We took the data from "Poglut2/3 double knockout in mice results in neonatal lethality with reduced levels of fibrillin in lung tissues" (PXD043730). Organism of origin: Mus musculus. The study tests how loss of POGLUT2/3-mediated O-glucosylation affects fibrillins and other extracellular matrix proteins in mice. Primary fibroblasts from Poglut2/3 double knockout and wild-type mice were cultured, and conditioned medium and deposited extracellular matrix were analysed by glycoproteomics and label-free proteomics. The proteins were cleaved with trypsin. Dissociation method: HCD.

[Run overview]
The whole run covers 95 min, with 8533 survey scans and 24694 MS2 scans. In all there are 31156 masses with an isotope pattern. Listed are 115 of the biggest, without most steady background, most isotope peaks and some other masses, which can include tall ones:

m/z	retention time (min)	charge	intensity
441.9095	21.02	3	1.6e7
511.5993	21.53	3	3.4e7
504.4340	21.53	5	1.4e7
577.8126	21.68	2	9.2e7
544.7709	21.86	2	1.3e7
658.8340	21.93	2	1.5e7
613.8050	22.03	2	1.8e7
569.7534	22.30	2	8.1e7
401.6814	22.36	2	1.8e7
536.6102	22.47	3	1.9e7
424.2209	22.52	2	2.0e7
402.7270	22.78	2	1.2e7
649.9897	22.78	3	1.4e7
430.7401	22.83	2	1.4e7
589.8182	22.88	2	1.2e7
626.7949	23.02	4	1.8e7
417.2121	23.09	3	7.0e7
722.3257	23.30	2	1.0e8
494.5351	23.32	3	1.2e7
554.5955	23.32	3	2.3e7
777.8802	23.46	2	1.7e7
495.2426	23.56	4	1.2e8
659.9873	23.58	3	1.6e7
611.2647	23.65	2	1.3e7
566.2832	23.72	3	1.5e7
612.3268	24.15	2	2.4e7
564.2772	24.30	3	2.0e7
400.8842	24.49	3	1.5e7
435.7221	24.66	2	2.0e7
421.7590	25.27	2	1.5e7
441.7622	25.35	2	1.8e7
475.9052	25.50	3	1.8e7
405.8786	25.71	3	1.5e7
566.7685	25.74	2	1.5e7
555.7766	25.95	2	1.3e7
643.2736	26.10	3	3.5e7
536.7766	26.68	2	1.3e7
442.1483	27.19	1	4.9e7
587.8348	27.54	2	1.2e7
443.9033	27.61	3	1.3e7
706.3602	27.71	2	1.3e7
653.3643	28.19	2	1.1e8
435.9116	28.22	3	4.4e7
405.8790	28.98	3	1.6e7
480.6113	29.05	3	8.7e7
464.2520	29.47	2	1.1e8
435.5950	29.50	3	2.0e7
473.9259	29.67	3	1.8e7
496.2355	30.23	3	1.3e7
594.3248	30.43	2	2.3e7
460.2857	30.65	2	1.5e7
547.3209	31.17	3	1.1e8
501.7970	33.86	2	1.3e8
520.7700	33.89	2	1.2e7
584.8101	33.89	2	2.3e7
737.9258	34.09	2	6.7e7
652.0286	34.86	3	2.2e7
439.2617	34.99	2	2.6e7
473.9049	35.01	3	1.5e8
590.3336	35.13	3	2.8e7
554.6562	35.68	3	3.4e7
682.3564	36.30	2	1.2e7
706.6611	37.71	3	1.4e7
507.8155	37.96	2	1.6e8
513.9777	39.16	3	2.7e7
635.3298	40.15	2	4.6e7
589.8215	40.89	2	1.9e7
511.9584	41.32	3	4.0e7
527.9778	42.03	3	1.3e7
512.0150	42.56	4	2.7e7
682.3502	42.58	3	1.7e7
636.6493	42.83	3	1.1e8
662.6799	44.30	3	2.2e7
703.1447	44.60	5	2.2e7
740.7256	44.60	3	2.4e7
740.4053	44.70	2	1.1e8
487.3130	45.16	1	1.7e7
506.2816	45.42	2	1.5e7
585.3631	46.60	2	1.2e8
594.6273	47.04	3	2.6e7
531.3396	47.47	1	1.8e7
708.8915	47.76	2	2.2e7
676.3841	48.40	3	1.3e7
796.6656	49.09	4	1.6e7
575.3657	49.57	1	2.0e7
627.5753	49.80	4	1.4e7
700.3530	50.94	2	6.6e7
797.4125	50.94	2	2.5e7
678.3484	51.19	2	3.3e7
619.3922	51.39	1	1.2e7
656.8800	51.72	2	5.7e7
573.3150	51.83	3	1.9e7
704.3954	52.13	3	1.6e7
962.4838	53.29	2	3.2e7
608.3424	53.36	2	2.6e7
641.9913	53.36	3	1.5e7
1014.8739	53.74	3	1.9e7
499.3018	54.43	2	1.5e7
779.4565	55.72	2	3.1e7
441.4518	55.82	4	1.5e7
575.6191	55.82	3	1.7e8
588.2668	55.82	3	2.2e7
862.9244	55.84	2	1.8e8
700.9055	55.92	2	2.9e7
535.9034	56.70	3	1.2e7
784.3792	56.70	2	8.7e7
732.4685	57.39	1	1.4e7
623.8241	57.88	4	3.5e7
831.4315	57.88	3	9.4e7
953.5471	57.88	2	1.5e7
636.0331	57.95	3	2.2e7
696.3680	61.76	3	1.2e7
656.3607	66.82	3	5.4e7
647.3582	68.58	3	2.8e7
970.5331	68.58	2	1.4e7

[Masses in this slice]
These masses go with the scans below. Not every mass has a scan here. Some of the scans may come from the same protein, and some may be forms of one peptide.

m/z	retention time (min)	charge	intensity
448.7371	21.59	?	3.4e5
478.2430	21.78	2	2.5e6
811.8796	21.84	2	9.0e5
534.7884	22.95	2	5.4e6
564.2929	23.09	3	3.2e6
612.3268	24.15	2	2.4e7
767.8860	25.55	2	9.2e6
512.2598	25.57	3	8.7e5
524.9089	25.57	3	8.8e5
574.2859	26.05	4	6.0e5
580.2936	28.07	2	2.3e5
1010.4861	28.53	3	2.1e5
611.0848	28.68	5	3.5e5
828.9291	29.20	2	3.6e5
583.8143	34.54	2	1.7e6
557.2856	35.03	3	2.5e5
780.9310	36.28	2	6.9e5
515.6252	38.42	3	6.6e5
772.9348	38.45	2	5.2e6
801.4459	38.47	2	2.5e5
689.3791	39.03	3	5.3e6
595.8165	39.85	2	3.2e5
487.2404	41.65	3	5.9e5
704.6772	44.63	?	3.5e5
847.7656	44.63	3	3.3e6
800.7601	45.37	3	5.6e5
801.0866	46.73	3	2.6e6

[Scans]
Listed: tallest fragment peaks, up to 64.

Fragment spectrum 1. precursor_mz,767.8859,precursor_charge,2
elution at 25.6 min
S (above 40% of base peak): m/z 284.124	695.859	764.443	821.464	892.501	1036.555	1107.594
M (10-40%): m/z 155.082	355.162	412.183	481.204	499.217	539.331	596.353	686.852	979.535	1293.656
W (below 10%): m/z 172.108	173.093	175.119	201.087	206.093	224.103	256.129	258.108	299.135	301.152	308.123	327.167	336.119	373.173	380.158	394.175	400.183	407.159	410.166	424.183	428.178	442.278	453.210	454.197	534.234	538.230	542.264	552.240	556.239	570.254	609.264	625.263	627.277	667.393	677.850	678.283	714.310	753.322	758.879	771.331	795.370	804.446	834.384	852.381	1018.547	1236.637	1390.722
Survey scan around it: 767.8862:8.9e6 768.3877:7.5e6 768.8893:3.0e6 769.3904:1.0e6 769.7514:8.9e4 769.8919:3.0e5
Peptide: GSPGEAGSAGPAGPPGLR
Reliability: 99%
Source protein: Collagen alpha-2(I) chain (Col1a2, Q01149)
Ion assignments: [(821.464, "y9"), (1036.555, "y12"), (695.859, "y16++"), (1107.594, "y13"), (284.124, "int PGE"), (764.443, "y8"), (892.501, "y10"), (979.535, "y11"), (355.162, "int PGEA"), (596.353, "y6"), (539.331, "y5"), (1293.656, "y15"), (481.204, "b6-H2O"), (155.082, "int PG"), (686.852, "y16-H2O++"), (499.217, "b6"), (412.183, "int PGEAG"), (410.166, "b5-H2O"), (175.119, "y1"), (1236.637, "y14"), (442.278, "y4"), (428.178, "b5"), (258.108, "int GEA"), (224.103, "b3-H2O"), (538.230, "b7-H2O"), (753.322, "b10-H2O"), (556.239, "b7"), (667.393, "y7"), (1390.722, "y16"), (714.310, "b9"), (625.263, "b8-H2O"), (201.087, "int EA"), (1018.547, "y12-H2O"), (758.879, "precursor-H2O++"), (173.093, "int EA-CO"), (299.135, "b4"), (771.331, "b10"), (400.183, "a5")]

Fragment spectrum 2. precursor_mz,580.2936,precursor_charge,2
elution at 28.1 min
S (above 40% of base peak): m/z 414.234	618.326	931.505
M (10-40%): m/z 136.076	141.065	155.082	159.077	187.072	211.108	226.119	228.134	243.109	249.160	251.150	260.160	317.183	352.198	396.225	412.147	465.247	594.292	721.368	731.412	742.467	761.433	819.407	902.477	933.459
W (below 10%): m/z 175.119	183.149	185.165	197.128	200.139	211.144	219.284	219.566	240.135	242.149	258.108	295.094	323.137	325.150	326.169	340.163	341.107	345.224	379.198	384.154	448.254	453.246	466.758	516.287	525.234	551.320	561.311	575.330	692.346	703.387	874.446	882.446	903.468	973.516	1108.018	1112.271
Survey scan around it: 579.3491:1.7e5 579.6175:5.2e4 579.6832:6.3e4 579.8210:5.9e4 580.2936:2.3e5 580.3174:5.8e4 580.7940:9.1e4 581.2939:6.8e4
Peptide: GEAGNIGFPGP(ox)K
Reliability: 75%
Source protein: Collagen alpha-2(I) chain (Col1a2, Q01149), if the peptide is right
Ion assignments: [(414.234, "y4"), (618.326, "y6"), (187.072, "b2"), (159.077, "a2"), (731.412, "y7"), (902.477, "y9"), (243.109, "int AGN"), (260.160, "y2"), (396.225, "y4-H2O"), (317.183, "y3"), (412.147, "b5-NH3"), (973.516, "y10"), (258.108, "b3"), (242.149, "y2-H2O"), (525.234, "b6-NH3"), (561.311, "y5")]

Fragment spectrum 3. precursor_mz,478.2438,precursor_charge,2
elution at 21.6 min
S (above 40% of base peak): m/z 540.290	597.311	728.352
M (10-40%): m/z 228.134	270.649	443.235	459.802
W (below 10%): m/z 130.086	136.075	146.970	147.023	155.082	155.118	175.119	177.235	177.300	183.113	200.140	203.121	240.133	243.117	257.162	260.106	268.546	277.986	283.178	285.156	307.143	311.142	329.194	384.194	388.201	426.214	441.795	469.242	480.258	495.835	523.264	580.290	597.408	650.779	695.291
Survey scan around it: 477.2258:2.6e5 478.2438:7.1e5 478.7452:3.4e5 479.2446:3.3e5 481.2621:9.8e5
Peptide: AGVMGPPGNR
Reliability: 99%
Source protein: Collagen alpha-2(I) chain (Col1a2, Q01149)
Ion assignments: [(597.311, "y6"), (540.290, "y5"), (728.352, "y7"), (228.134, "b3"), (443.235, "y4"), (270.649, "y5++"), (175.119, "y1"), (155.082, "int GP"), (580.290, "y6-NH3"), (523.264, "y5-NH3"), (426.214, "y4-NH3"), (200.140, "a3"), (469.242, "precursor-H2O++")]

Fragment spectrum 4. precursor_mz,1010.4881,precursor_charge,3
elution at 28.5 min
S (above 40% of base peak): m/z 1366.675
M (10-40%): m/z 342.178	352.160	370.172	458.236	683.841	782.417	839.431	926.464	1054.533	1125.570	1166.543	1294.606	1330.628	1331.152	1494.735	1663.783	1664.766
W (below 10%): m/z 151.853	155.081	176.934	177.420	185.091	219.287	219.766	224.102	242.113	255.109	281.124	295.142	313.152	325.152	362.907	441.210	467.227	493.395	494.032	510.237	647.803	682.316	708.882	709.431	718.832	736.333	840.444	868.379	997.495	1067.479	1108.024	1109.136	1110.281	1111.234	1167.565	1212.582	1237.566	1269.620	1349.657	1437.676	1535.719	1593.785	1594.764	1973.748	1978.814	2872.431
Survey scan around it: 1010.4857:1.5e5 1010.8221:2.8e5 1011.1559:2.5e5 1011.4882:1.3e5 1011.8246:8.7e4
Peptide: no confident match

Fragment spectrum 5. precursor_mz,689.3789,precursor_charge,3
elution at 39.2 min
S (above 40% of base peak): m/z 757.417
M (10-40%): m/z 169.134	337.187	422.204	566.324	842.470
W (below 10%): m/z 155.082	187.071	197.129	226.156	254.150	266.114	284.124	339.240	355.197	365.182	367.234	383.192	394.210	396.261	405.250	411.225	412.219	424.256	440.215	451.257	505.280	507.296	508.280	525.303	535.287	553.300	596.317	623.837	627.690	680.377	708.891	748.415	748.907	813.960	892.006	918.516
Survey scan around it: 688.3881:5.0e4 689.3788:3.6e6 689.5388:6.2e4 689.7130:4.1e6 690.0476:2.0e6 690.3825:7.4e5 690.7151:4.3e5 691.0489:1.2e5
Peptide: EGPVGLPGIDGRPGPIGPAGPR
Reliability: 90%
Source protein: Collagen alpha-2(I) chain (Col1a2, Q01149)
Ion assignments: [(757.417, "y16++"), (842.470, "y18++"), (422.204, "b5-H2O"), (566.324, "y12++"), (169.134, "int PV-CO"), (365.182, "b4-H2O"), (813.960, "y17++"), (918.516, "y10"), (553.300, "b6"), (266.114, "b3-H2O"), (708.891, "y15++"), (254.150, "int GPV"), (748.907, "y16-NH3++"), (892.006, "y19++"), (355.197, "a4"), (623.837, "y13++"), (525.303, "a6"), (440.215, "b5"), (155.082, "int GP"), (197.129, "int PV"), (596.317, "int PGIDGR"), (383.192, "b4"), (367.234, "int PVGL"), (284.124, "b3"), (535.287, "b6-H2O"), (748.415, "y16-H2O++"), (680.377, "y14++"), (412.219, "a5"), (187.071, "b2")]

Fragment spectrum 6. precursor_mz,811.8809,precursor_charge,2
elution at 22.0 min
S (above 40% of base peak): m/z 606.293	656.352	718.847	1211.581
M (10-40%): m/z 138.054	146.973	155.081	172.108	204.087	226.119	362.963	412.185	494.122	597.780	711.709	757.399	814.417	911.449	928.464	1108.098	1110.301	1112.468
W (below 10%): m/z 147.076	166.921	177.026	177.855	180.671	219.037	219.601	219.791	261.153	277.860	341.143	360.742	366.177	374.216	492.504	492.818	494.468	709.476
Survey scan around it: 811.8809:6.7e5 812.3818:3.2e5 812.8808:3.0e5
Peptide: GEPGAPGENGTPGQAGAR
Reliability: 90%
Source protein: Collagen alpha-2(I) chain (Col1a2, Q01149)
Ion assignments: [(1211.581, "y13"), (656.352, "y7"), (606.293, "y13++"), (718.847, "y16++"), (226.119, "int PGA"), (412.185, "b5"), (155.081, "int PG"), (814.417, "y9"), (928.464, "y10"), (597.780, "y13-NH3++"), (757.399, "y8"), (374.216, "y4"), (341.143, "b4")]

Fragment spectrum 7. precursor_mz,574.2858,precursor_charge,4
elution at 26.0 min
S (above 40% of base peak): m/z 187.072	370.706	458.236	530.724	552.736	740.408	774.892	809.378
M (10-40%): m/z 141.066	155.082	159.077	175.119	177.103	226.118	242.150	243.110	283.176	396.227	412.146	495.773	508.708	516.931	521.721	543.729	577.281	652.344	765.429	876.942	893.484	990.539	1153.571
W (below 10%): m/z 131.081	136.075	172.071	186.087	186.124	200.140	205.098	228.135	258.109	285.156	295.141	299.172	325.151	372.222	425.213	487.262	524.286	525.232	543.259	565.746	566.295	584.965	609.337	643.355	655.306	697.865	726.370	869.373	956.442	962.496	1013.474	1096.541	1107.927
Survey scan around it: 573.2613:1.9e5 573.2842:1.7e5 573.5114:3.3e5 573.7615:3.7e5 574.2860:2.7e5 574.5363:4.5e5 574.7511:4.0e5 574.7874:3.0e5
Peptide: GEAGNIGFP(ox)GPKGPSGDPGKPGER
Reliability: 45%
Not ruled out: GEAGNIGFPGP(ox)KGPSGDPGKPGER, probability 40%
Too few site-determining ions to place the modification firmly.
Source protein: Collagen alpha-2(I) chain (Col1a2, Q01149)
Ion assignments for the leading candidate: [(370.706, "y7++"), (458.236, "y4"), (187.072, "b2"), (740.408, "y7"), (774.892, "y16++"), (159.077, "a2"), (396.227, "int P(ox)GPK"), (243.110, "int AGN"), (155.082, "int GP"), (1153.571, "y12"), (516.931, "y16+++"), (175.119, "y1"), (577.281, "y12++"), (283.176, "int GPK"), (412.146, "b5-NH3"), (876.942, "y18++"), (177.103, "int GF-CO"), (172.071, "int GN"), (1013.474, "b11"), (643.355, "y6"), (524.286, "int PKGPSG"), (258.109, "b3"), (200.140, "int NI-CO"), (228.135, "int NI"), (186.124, "int KG"), (1096.541, "y11"), (566.295, "int PGKPGE"), (525.232, "b6-NH3"), (584.965, "y18+++"), (285.156, "y5-NH3++"), (205.098, "int GF")]

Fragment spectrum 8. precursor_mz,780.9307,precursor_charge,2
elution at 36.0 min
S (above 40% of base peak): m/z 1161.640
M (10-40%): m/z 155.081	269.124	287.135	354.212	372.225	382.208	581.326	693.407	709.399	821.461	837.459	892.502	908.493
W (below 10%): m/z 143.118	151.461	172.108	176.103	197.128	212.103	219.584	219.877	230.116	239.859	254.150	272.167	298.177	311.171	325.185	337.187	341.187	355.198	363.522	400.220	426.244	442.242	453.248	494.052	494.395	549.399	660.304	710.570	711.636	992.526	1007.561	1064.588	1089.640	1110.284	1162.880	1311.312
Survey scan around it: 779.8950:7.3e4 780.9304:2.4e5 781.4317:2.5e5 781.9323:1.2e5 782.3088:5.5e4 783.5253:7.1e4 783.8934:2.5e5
Peptide: GATGLPGVAGAPGLP(ox)GPR
Reliability: 45%
Not ruled out: GATGLPGVAGAP(ox)GLPGPR, probability 25%
Too few site-determining ions to place the modification firmly.
Source protein: Collagen alpha-2(I) chain (Col1a2, Q01149), if the peptide is right
Ion assignments for the leading candidate: [(1161.640, "y13"), (709.399, "y7"), (908.493, "y10"), (837.459, "y9"), (382.208, "b5-H2O"), (581.326, "y13++"), (269.124, "b4-H2O"), (372.225, "a5"), (287.135, "b4"), (155.081, "int PG"), (400.220, "b5"), (254.150, "int PGV"), (1064.588, "y12"), (442.242, "y4"), (1007.561, "y11"), (453.248, "int PGVAGA"), (212.103, "b3-H2O"), (325.185, "int GLPG"), (230.116, "b3"), (272.167, "y2")]

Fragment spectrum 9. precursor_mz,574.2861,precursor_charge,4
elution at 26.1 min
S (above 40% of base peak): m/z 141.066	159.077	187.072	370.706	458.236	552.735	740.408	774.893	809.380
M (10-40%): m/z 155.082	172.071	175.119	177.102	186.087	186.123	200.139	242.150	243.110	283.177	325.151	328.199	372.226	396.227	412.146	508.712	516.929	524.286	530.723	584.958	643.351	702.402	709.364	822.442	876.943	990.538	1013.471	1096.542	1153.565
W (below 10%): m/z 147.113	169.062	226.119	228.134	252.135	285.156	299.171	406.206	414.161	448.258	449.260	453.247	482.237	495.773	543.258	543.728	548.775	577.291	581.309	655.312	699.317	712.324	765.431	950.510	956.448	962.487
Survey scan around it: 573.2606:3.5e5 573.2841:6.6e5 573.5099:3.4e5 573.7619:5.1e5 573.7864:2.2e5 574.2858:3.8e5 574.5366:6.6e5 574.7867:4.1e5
Peptide: GEAGNIGFP(ox)GPKGPSGDPGKPGER
Reliability: 35%
Source protein: Collagen alpha-2(I) chain (Col1a2, Q01149), if the peptide is right
Ion assignments: [(370.706, "y7++"), (458.236, "y4"), (187.072, "b2"), (740.408, "y7"), (159.077, "a2"), (774.893, "y16++"), (396.227, "int P(ox)GPK"), (243.110, "int AGN"), (283.177, "int GPK"), (643.351, "y6"), (155.082, "int GP"), (709.364, "y15-H2O++"), (412.146, "b5-NH3"), (175.119, "y1"), (1013.471, "b11"), (516.929, "y16+++"), (584.958, "y18+++"), (186.123, "int KG"), (524.286, "int PKGPSG"), (200.139, "int NI-CO"), (1153.565, "y12"), (876.943, "y18++"), (172.071, "int GN"), (1096.542, "y11"), (577.291, "y12++"), (228.134, "int NI"), (453.247, "int P(ox)GPKG"), (285.156, "y5-NH3++"), (548.775, "y11++"), (169.062, "b2-H2O")]

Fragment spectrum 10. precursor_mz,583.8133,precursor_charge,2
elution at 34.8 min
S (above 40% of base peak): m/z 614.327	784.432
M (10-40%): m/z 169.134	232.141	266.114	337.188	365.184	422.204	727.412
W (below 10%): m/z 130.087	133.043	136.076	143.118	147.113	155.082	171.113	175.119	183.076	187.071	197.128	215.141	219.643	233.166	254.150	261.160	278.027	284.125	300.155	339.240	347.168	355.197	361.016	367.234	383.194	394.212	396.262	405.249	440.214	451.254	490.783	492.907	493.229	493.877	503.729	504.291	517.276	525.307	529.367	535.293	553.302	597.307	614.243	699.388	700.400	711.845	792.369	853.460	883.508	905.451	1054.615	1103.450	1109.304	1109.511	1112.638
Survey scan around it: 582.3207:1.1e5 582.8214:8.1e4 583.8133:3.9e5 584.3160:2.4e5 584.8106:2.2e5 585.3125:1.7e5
Against scan 5, the neutral mass is about 899.50 Da lighter. The peaks in common include scan 5's b2, b3, b4, b5 and b6.
Peptide: EGPVGLPGIDGR
Reliability: 99%
Source protein: Collagen alpha-2(I) chain (Col1a2, Q01149)
Ion assignments: [(614.327, "y6"), (784.432, "y8"), (422.204, "b5-H2O"), (232.141, "y2"), (169.134, "int PV-CO"), (266.114, "b3-H2O"), (365.184, "b4-H2O"), (727.412, "y7"), (254.150, "int GPV"), (355.197, "a4"), (175.119, "y1"), (883.508, "y9"), (525.307, "a6"), (143.118, "int GL-CO"), (553.302, "b6"), (367.234, "int PVGL"), (284.125, "b3"), (197.128, "int PV"), (517.276, "y5"), (155.082, "int GP"), (347.168, "y3"), (440.214, "b5"), (171.113, "int GL"), (383.194, "b4"), (187.071, "b2"), (535.293, "b6-H2O"), (597.307, "y6-NH3"), (490.783, "y10++")]

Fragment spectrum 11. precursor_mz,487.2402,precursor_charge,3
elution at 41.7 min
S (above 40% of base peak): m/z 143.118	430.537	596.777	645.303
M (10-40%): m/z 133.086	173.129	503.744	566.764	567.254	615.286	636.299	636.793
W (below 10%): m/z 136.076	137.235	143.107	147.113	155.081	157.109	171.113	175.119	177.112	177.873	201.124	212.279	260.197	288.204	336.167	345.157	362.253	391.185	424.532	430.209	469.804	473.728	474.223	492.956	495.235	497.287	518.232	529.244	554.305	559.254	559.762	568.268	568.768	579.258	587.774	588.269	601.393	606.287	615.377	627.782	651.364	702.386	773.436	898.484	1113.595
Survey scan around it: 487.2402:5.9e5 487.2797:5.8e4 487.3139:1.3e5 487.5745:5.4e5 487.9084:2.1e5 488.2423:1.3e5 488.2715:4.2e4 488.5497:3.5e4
Peptide: no peptide assigned

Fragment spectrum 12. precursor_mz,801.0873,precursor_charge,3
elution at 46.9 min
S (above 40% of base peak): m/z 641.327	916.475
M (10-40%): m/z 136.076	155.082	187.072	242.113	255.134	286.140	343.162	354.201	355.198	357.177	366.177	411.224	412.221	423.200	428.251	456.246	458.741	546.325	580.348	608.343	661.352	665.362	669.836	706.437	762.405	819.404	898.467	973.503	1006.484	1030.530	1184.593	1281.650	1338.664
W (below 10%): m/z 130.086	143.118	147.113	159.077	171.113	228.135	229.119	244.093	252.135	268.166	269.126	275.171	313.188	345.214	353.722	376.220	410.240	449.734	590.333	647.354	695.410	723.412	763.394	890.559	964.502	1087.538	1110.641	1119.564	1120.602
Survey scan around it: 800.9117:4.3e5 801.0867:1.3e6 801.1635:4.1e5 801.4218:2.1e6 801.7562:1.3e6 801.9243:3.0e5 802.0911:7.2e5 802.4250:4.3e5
Peptide: GEVGLPGLSGPVGPPGNPGTN(deam)GLTGAK
Reliability: 99%
Source protein: Collagen alpha-2(I) chain (Col1a2, Q01149)
Ion assignments: [(916.475, "y10"), (641.327, "y14++"), (546.325, "y6"), (1184.593, "y13"), (428.251, "a5"), (1281.650, "y14"), (343.162, "b4"), (973.503, "y22++"), (1338.664, "y15"), (458.741, "y10++"), (661.352, "y7"), (155.082, "int PG"), (187.072, "b2"), (456.246, "b5"), (762.405, "y8"), (286.140, "b3"), (366.177, "int PPGN"), (898.467, "y10-H2O"), (423.200, "int PGNPG"), (242.113, "int SGP"), (669.836, "y15++"), (412.221, "int PGLSG"), (355.198, "int PGLS"), (376.220, "y4"), (275.171, "y3"), (143.118, "int GL-CO"), (1087.538, "y12"), (1120.602, "b13"), (159.077, "a2"), (252.135, "int GPP"), (130.086, "y1-NH3"), (268.166, "int GLP"), (449.734, "y10-H2O++"), (269.126, "int PGN"), (229.119, "int EV"), (147.113, "y1"), (171.113, "int GL")]

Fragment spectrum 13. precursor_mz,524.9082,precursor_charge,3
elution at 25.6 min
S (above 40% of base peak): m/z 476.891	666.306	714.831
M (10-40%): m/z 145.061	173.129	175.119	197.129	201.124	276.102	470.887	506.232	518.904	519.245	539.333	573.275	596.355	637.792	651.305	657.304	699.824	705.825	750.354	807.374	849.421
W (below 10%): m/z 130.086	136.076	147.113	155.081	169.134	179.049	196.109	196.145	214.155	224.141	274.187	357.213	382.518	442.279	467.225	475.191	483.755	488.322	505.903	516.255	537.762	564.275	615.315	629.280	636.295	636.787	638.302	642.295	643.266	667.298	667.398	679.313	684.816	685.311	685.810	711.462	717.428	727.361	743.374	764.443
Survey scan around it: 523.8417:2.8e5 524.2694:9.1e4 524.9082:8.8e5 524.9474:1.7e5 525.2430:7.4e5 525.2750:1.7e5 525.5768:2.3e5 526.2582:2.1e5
Peptide: unidentified

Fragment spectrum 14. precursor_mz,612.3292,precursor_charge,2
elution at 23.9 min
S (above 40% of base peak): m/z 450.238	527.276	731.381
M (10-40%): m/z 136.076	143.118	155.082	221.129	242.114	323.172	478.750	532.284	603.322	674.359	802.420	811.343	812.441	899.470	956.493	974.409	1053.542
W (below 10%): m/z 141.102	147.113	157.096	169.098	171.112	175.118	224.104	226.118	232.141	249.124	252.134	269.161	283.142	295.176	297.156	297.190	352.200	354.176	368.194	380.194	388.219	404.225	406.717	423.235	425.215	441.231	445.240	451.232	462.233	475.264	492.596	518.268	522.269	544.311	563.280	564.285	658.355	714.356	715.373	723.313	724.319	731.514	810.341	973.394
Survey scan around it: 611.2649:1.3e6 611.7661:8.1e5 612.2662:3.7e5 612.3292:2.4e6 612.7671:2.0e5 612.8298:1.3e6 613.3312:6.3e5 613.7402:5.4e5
Peptide: GIPGPAGAAGATGAR
Reliability: 99%
Source protein: Collagen alpha-2(I) chain (Col1a2, Q01149)
Ion assignments: [(527.276, "y13++"), (731.381, "y9"), (450.238, "y11++"), (956.493, "y12"), (603.322, "y7"), (532.284, "y6"), (155.082, "int PG"), (899.470, "y11"), (802.420, "y10"), (1053.542, "y13"), (323.172, "int PGPA"), (143.118, "a2"), (674.359, "y8"), (478.750, "y12++"), (451.232, "int PGPAGA"), (380.194, "int PGPAG"), (169.098, "int PA"), (252.134, "int PGP"), (226.118, "int GPA"), (297.156, "int PAGA"), (141.102, "int PA-CO"), (441.231, "y11-H2O++"), (283.142, "int GPAG"), (175.118, "y1"), (475.264, "y5"), (518.268, "y13-H2O++"), (368.194, "int PAGAA"), (425.215, "int PAGAAG"), (404.225, "y4"), (171.112, "b2"), (714.356, "y9-NH3")]
Probably co-isolated: TFYSC(cam)TTEGR (2+), giving y2 232.141, b2 249.124, y4 462.233, y5 563.280, y6 723.313, y7 810.341

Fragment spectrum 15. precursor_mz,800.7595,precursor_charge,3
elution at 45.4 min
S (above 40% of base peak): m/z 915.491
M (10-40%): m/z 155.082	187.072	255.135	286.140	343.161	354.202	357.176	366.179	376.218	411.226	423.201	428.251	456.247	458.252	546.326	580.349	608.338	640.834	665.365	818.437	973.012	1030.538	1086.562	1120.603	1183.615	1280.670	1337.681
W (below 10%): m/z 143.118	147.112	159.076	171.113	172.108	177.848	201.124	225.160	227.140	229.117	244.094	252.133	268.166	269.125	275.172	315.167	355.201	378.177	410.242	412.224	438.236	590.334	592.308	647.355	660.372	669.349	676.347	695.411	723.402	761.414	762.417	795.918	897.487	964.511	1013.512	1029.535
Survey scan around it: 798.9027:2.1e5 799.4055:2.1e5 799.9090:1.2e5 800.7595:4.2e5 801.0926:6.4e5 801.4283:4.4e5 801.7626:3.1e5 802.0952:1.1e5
Against scan 12, this peptide measures about 0.98 Da lighter. The peaks in common include scan 12's b3, b4, b5, b13, y1, y3, y4 and y6. Moved by the same mass, divided by the ion's charge: that scan's y7 to 660.372, y8 to 761.414, y10 to 915.491, y10++ to 458.252, y12 to 1086.562.
Peptide: GEVGLPGLSGPVGPPGNPGTNGLTGAK
Reliability: 99%
Source protein: Collagen alpha-2(I) chain (Col1a2, Q01149)
Ion assignments: [(915.491, "y10"), (1183.615, "y13"), (640.834, "y14++"), (428.251, "a5"), (1280.670, "y14"), (1337.681, "y15"), (343.161, "b4"), (187.072, "b2"), (973.012, "y22++"), (818.437, "y9"), (155.082, "int PG"), (456.247, "b5"), (376.218, "y4"), (458.252, "y10++"), (423.201, "int PGNPG"), (286.140, "b3"), (546.326, "y6"), (1120.603, "b13"), (1086.562, "y12"), (366.179, "int PPGN"), (355.201, "int PGLS"), (897.487, "y10-H2O"), (964.511, "b11"), (669.349, "y15++"), (1029.535, "y11"), (315.167, "a4"), (275.172, "y3"), (438.236, "b5-H2O"), (660.372, "y7"), (695.411, "a8"), (723.402, "b8"), (268.166, "int GLP"), (252.133, "int GPP"), (795.918, "y18++"), (761.414, "y8"), (159.076, "a2"), (269.125, "int PGN"), (147.112, "y1"), (143.118, "int GL-CO"), (229.117, "int EV"), (592.308, "y13++"), (171.113, "int GL"), (201.124, "y2-NH3")]

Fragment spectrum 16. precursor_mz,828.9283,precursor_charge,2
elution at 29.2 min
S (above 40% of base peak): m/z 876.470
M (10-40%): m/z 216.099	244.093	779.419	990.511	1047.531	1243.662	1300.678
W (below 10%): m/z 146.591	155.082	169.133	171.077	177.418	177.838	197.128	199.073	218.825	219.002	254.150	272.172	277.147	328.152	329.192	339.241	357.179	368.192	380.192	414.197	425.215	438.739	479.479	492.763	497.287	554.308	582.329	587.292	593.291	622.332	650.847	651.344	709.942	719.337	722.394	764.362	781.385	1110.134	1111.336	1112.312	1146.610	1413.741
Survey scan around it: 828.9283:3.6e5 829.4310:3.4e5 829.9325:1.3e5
Peptide: (cam)-GELGPVGNPGPAGPAGPR
Reliability: 45%
Not ruled out: GE(cam)LGPVGNPGPAGPAGPR, probability 20%
Too few site-determining ions to place the modification firmly.
Source protein: Collagen alpha-2(I) chain (Col1a2, Q01149), if the peptide is right
Ion assignments for the leading candidate: [(876.470, "y10"), (1047.531, "y12"), (244.093, "b2"), (1300.678, "y15"), (216.099, "a2"), (1243.662, "y14"), (990.511, "y11"), (779.419, "y9"), (722.394, "y8"), (554.308, "y6"), (622.332, "y14++"), (169.133, "int PV-CO"), (368.192, "int PVGN"), (1146.610, "y13"), (254.150, "int GPV"), (357.179, "b3"), (414.197, "b4"), (651.344, "y15++ 13C"), (1413.741, "y16"), (781.385, "b8"), (650.847, "y15++"), (197.128, "int PV"), (764.362, "b8-NH3"), (380.192, "int PGPAG"), (155.082, "int GP"), (438.739, "y10++"), (497.287, "y5"), (329.192, "y3"), (272.172, "y2")]

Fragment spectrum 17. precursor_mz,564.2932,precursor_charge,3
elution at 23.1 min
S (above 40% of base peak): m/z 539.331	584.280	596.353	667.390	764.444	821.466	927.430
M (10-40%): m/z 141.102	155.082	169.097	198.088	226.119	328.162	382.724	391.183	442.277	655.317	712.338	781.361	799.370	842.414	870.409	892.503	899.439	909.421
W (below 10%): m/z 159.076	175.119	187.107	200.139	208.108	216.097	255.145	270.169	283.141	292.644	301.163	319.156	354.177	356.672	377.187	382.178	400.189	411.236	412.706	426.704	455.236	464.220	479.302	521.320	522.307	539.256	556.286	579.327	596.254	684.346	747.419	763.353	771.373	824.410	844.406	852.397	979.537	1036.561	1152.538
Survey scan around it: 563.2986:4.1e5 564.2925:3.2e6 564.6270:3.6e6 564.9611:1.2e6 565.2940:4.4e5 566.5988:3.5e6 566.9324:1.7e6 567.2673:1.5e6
Against scan 1, the neutral mass is about 156.10 Da heavier. Recurring here: that scan's y5, y6, y7, y8, y9, y10, y11 and y12. Shifted by that mass: that scan's b4 to 455.236 (b5 here), b5 to 584.280 (b6 here), b6 to 655.317 (b7 here), b7 to 712.338 (b8 here), b9 to 870.409 (b10 here).
Peptide: RGSPGEAGSAGPAGPPGLR
Reliability: 99%
Source protein: Collagen alpha-2(I) chain (Col1a2, Q01149)
Ion assignments: [(596.353, "y6"), (764.444, "y8"), (927.430, "b11"), (539.331, "y5"), (821.466, "y9"), (584.280, "b6"), (667.390, "y7"), (781.361, "b9-H2O"), (712.338, "b8"), (382.724, "y8++"), (799.370, "b9"), (842.414, "a10"), (870.409, "b10"), (655.317, "b7"), (155.082, "int PG"), (141.102, "int PA-CO"), (899.439, "a11"), (226.119, "int AGP"), (442.277, "y4"), (169.097, "int PA"), (391.183, "b9-H2O++"), (909.421, "b11-H2O"), (328.162, "b7++"), (198.088, "int AGS-H2O"), (892.503, "y10"), (175.119, "y1"), (301.163, "b3"), (411.236, "y9++"), (455.236, "b5"), (270.169, "y5++"), (426.704, "b10-H2O++"), (356.672, "b8++"), (684.346, "a8"), (771.373, "a9"), (400.189, "b9++"), (522.307, "y5-NH3"), (1152.538, "b14"), (852.397, "b10-H2O"), (216.097, "int AGS"), (464.220, "b11++"), (283.141, "int GPAG"), (1036.561, "y12"), (579.327, "y6-NH3"), (292.644, "b6++"), (159.076, "int SA"), (556.286, "a6"), (747.419, "y8-NH3"), (539.256, "b13-H2O++"), (979.537, "y11"), (319.156, "b7-H2O++")]

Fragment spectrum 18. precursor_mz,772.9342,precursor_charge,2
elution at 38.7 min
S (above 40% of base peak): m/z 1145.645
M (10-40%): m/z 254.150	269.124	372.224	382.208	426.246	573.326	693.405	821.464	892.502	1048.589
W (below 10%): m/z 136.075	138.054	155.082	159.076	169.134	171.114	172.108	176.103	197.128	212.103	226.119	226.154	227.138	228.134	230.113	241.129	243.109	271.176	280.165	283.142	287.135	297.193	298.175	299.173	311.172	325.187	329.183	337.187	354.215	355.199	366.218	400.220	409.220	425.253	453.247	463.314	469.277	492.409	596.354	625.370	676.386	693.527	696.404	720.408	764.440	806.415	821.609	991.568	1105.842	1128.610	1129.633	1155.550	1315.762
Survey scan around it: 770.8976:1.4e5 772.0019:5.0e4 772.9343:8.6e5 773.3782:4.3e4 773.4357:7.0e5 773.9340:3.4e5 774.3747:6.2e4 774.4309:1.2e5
Peptide: GATGLPGVAGAPGLPGPR
Reliability: 99%
Source protein: Collagen alpha-2(I) chain (Col1a2, Q01149)
Ion assignments: [(1145.645, "y13"), (693.405, "y7"), (892.502, "y10"), (821.464, "y9"), (372.224, "a5"), (269.124, "b4-H2O"), (382.208, "b5-H2O"), (573.326, "y13++"), (254.150, "int PGV"), (1048.589, "y12"), (426.246, "y4"), (400.220, "b5"), (287.135, "b4"), (453.247, "int PGVAGA"), (325.187, "int GLPG"), (155.082, "int PG"), (991.568, "y11"), (764.440, "y8"), (212.103, "b3-H2O"), (230.113, "b3"), (228.134, "int GVA"), (409.220, "y4-NH3"), (171.114, "int GL"), (299.173, "int VAGA"), (1128.610, "y13-NH3"), (226.119, "int GAP"), (283.142, "int GAPG"), (596.354, "y6"), (159.076, "int TG")]

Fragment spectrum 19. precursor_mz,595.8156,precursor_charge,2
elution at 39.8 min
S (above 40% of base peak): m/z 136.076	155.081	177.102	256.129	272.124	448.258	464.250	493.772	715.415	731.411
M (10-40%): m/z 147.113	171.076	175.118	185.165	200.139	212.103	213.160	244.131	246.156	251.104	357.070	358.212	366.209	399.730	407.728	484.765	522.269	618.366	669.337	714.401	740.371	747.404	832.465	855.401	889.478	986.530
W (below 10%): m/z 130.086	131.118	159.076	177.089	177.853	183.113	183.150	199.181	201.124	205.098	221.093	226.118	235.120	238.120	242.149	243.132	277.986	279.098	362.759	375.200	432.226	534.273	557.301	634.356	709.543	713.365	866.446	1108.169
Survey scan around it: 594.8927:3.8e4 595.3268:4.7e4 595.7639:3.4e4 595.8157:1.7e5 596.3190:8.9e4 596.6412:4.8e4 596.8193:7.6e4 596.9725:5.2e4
Peptide: GFPGTP(ox)GLPGFK
Reliability: 45%
Not ruled out: GFPGTPGLP(ox)GFK, probability 25%
Too few site-determining ions to place the modification firmly.
Source protein: Collagen alpha-2(I) chain (Col1a2, Q01149), if the peptide is right
Ion assignments for the leading candidate: [(731.411, "y7"), (177.102, "a2"), (448.258, "y4"), (256.129, "int PGT"), (493.772, "y10++"), (272.124, "int GTP(ox)"), (986.530, "y10"), (407.728, "y8-H2O++"), (484.765, "y10-H2O++"), (889.478, "y9"), (147.113, "y1"), (366.209, "y7++"), (832.465, "y8"), (618.366, "y6"), (130.086, "y1-NH3"), (205.098, "b2"), (238.120, "int PGT-H2O")]

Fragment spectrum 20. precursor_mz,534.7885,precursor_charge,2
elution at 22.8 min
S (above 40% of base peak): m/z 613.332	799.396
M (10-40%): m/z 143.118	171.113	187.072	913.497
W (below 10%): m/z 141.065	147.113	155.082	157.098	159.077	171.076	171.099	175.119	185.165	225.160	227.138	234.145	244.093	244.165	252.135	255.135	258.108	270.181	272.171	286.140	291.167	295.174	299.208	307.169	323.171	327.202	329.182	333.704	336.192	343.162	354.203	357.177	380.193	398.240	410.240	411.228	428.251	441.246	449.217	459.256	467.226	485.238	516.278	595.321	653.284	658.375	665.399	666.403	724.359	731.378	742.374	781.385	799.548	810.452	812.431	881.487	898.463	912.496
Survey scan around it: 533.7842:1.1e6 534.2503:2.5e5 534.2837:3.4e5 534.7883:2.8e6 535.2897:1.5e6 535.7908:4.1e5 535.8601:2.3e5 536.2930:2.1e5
Peptide: GLVGEPGPAGSK
Reliability: 99%
Source protein: Collagen alpha-2(I) chain (Col1a2, Q01149)
Ion assignments: [(613.332, "y7"), (799.396, "y9"), (143.118, "a2"), (171.113, "b2"), (187.072, "int GE"), (898.463, "y10"), (459.256, "y5"), (595.321, "y7-H2O"), (516.278, "y6"), (157.098, "int VG"), (286.140, "int VGE"), (155.082, "int PG"), (270.181, "b3"), (159.077, "int GE-CO"), (291.167, "y3"), (323.171, "int PGPA"), (724.359, "y8-H2O"), (307.169, "y7++"), (742.374, "y8"), (467.226, "int PGPAGS"), (380.193, "int PGPAG"), (299.208, "a4"), (327.202, "b4"), (781.385, "y9-H2O"), (252.135, "int PGP"), (147.113, "y1"), (234.145, "y2"), (441.246, "y5-H2O")]

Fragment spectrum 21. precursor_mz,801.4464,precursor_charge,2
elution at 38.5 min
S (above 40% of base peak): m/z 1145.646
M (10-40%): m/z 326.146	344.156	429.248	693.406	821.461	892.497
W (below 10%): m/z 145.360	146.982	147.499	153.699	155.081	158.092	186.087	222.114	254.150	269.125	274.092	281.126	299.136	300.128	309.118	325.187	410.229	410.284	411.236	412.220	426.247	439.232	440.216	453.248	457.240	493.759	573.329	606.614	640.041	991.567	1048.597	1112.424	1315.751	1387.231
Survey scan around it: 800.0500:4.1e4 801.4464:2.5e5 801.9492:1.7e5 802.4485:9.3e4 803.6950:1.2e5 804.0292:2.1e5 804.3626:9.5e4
Compared with scan 18, this peptide measures about 57.02 Da heavier. Recurring here: that scan's y4, y7, y9, y10, y11, y12, y13 and y13++. Shifted by that mass: that scan's b4 to 344.156, b5 to 457.240.
Peptide: (cam)-GATGLPGVAGAPGLPGPR
Reliability: 65%
Source protein: Collagen alpha-2(I) chain (Col1a2, Q01149), if the peptide is right
Ion assignments: [(1145.646, "y13"), (326.146, "b4-H2O"), (344.156, "b4"), (892.497, "y10"), (693.406, "y7"), (821.461, "y9"), (429.248, "a5"), (186.087, "b2"), (1048.597, "y12"), (411.236, "y9++"), (426.247, "y4"), (573.329, "y13++"), (457.240, "b5"), (254.150, "int PGV"), (158.092, "a2"), (453.248, "int PGVAGA"), (155.081, "int PG"), (269.125, "b3-H2O"), (991.567, "y11"), (439.232, "b5-H2O"), (1315.751, "y15"), (325.187, "int GLPG")]

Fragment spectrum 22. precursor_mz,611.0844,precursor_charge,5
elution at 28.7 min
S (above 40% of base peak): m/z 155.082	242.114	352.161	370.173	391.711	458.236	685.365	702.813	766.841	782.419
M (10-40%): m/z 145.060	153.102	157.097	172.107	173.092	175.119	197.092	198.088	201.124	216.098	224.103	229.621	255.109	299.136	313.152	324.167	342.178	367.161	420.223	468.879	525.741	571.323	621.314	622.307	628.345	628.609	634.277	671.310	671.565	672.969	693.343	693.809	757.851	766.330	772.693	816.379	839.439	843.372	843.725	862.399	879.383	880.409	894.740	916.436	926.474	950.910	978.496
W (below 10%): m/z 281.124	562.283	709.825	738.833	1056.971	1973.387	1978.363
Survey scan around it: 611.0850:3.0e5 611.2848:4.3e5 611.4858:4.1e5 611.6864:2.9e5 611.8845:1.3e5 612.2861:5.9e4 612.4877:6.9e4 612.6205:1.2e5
Peptide: unknown

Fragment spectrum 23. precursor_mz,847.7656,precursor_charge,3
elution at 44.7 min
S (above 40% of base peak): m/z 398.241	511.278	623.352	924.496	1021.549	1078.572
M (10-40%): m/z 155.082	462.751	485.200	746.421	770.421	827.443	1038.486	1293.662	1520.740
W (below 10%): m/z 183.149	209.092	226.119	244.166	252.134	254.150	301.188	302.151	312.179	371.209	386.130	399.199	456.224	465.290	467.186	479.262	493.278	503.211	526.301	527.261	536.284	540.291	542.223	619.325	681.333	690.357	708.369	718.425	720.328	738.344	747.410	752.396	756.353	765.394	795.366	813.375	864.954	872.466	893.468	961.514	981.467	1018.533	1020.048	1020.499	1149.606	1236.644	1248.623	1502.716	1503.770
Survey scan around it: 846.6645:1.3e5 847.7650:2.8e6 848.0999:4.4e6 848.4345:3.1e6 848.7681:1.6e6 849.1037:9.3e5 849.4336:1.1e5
Peptide: GSDGSVGPVGPAGPIGSAGPPGFPGAPGPK
Reliability: 99%
Source protein: Collagen alpha-2(I) chain (Col1a2, Q01149)
Ion assignments: [(511.278, "y11++"), (623.352, "y7"), (924.496, "y10"), (1021.549, "y11"), (398.241, "y4"), (1078.572, "y12"), (155.082, "int GP"), (827.443, "y9"), (462.751, "y10++"), (485.200, "b6-H2O"), (1038.486, "b13"), (1293.662, "y15"), (770.421, "y8"), (1520.740, "b19"), (1149.606, "y13"), (493.278, "int PAGPIG"), (479.262, "int PVGPAG"), (503.211, "b6"), (456.224, "int PGFPG"), (244.166, "y2"), (893.468, "y21++"), (226.119, "int GPA"), (756.353, "b9"), (738.344, "b9-H2O"), (1248.623, "b15"), (542.223, "b7-H2O"), (386.130, "b5-H2O"), (302.151, "int PGF"), (813.375, "b10"), (1020.048, "y24++"), (981.467, "b12"), (1236.644, "y14"), (527.261, "int PGFPGA"), (252.134, "int GPP"), (312.179, "y7++"), (526.301, "y6"), (752.396, "y17++"), (1502.716, "b19-H2O"), (301.188, "y3"), (864.954, "y20++"), (795.366, "b10-H2O"), (254.150, "int VGP")]

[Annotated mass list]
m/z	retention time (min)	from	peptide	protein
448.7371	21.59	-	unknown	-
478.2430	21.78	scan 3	AGVMGPPGNR	Col1a2
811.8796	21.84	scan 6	GEPGAPGENGTPGQAGAR	Col1a2
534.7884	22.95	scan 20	GLVGEPGPAGSK	Col1a2
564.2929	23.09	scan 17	RGSPGEAGSAGPAGPPGLR	Col1a2
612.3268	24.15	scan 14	GIPGPAGAAGATGAR	Col1a2
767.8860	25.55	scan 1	GSPGEAGSAGPAGPPGLR	Col1a2
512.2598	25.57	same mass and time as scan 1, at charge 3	GSPGEAGSAGPAGPPGLR	Col1a2
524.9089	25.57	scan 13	unknown	-
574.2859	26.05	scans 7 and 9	GEAGNIGFP(ox)GPKGPSGDPGKPGER (site uncertain)	Col1a2
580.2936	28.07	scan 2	GEAGNIGFPGP(ox)K (uncertain)	Col1a2, if the peptide is right
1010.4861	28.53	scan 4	unknown	-
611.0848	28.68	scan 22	unknown	-
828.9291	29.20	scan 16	(cam)-GELGPVGNPGPAGPAGPR (only a guess)	Col1a2, if the peptide is right
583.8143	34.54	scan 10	EGPVGLPGIDGR	Col1a2
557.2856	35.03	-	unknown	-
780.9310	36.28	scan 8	GATGLPGVAGAPGLP(ox)GPR (only a guess)	Col1a2, if the peptide is right
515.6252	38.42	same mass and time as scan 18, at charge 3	GATGLPGVAGAPGLPGPR	Col1a2
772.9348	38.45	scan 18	GATGLPGVAGAPGLPGPR	Col1a2
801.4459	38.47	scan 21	(cam)-GATGLPGVAGAPGLPGPR (uncertain)	Col1a2, if the peptide is right
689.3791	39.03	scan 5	EGPVGLPGIDGRPGPIGPAGPR	Col1a2
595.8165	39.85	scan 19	GFPGTP(ox)GLPGFK (only a guess)	Col1a2, if the peptide is right
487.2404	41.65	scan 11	unknown	-
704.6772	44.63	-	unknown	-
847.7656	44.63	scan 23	GSDGSVGPVGPAGPIGSAGPPGFPGAPGPK	Col1a2
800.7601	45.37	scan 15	GEVGLPGLSGPVGPPGNPGTNGLTGAK	Col1a2
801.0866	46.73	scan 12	GEVGLPGLSGPVGPPGNPGTN(deam)GLTGAK	Col1a2

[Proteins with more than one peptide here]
- Scans 1, 3, 5, 6, 7, 10, 12, 14, 15, 17, 18, 20 and 23: 12 peptides of Collagen alpha-2(I) chain (Col1a2, Q01149). These scans cover residues 205-222, 241-270, 289-360, 387-405, 420-429 and 471-516 of its 1372 residues. Scans 2, 8, 9, 16, 19 and 21 may belong here too.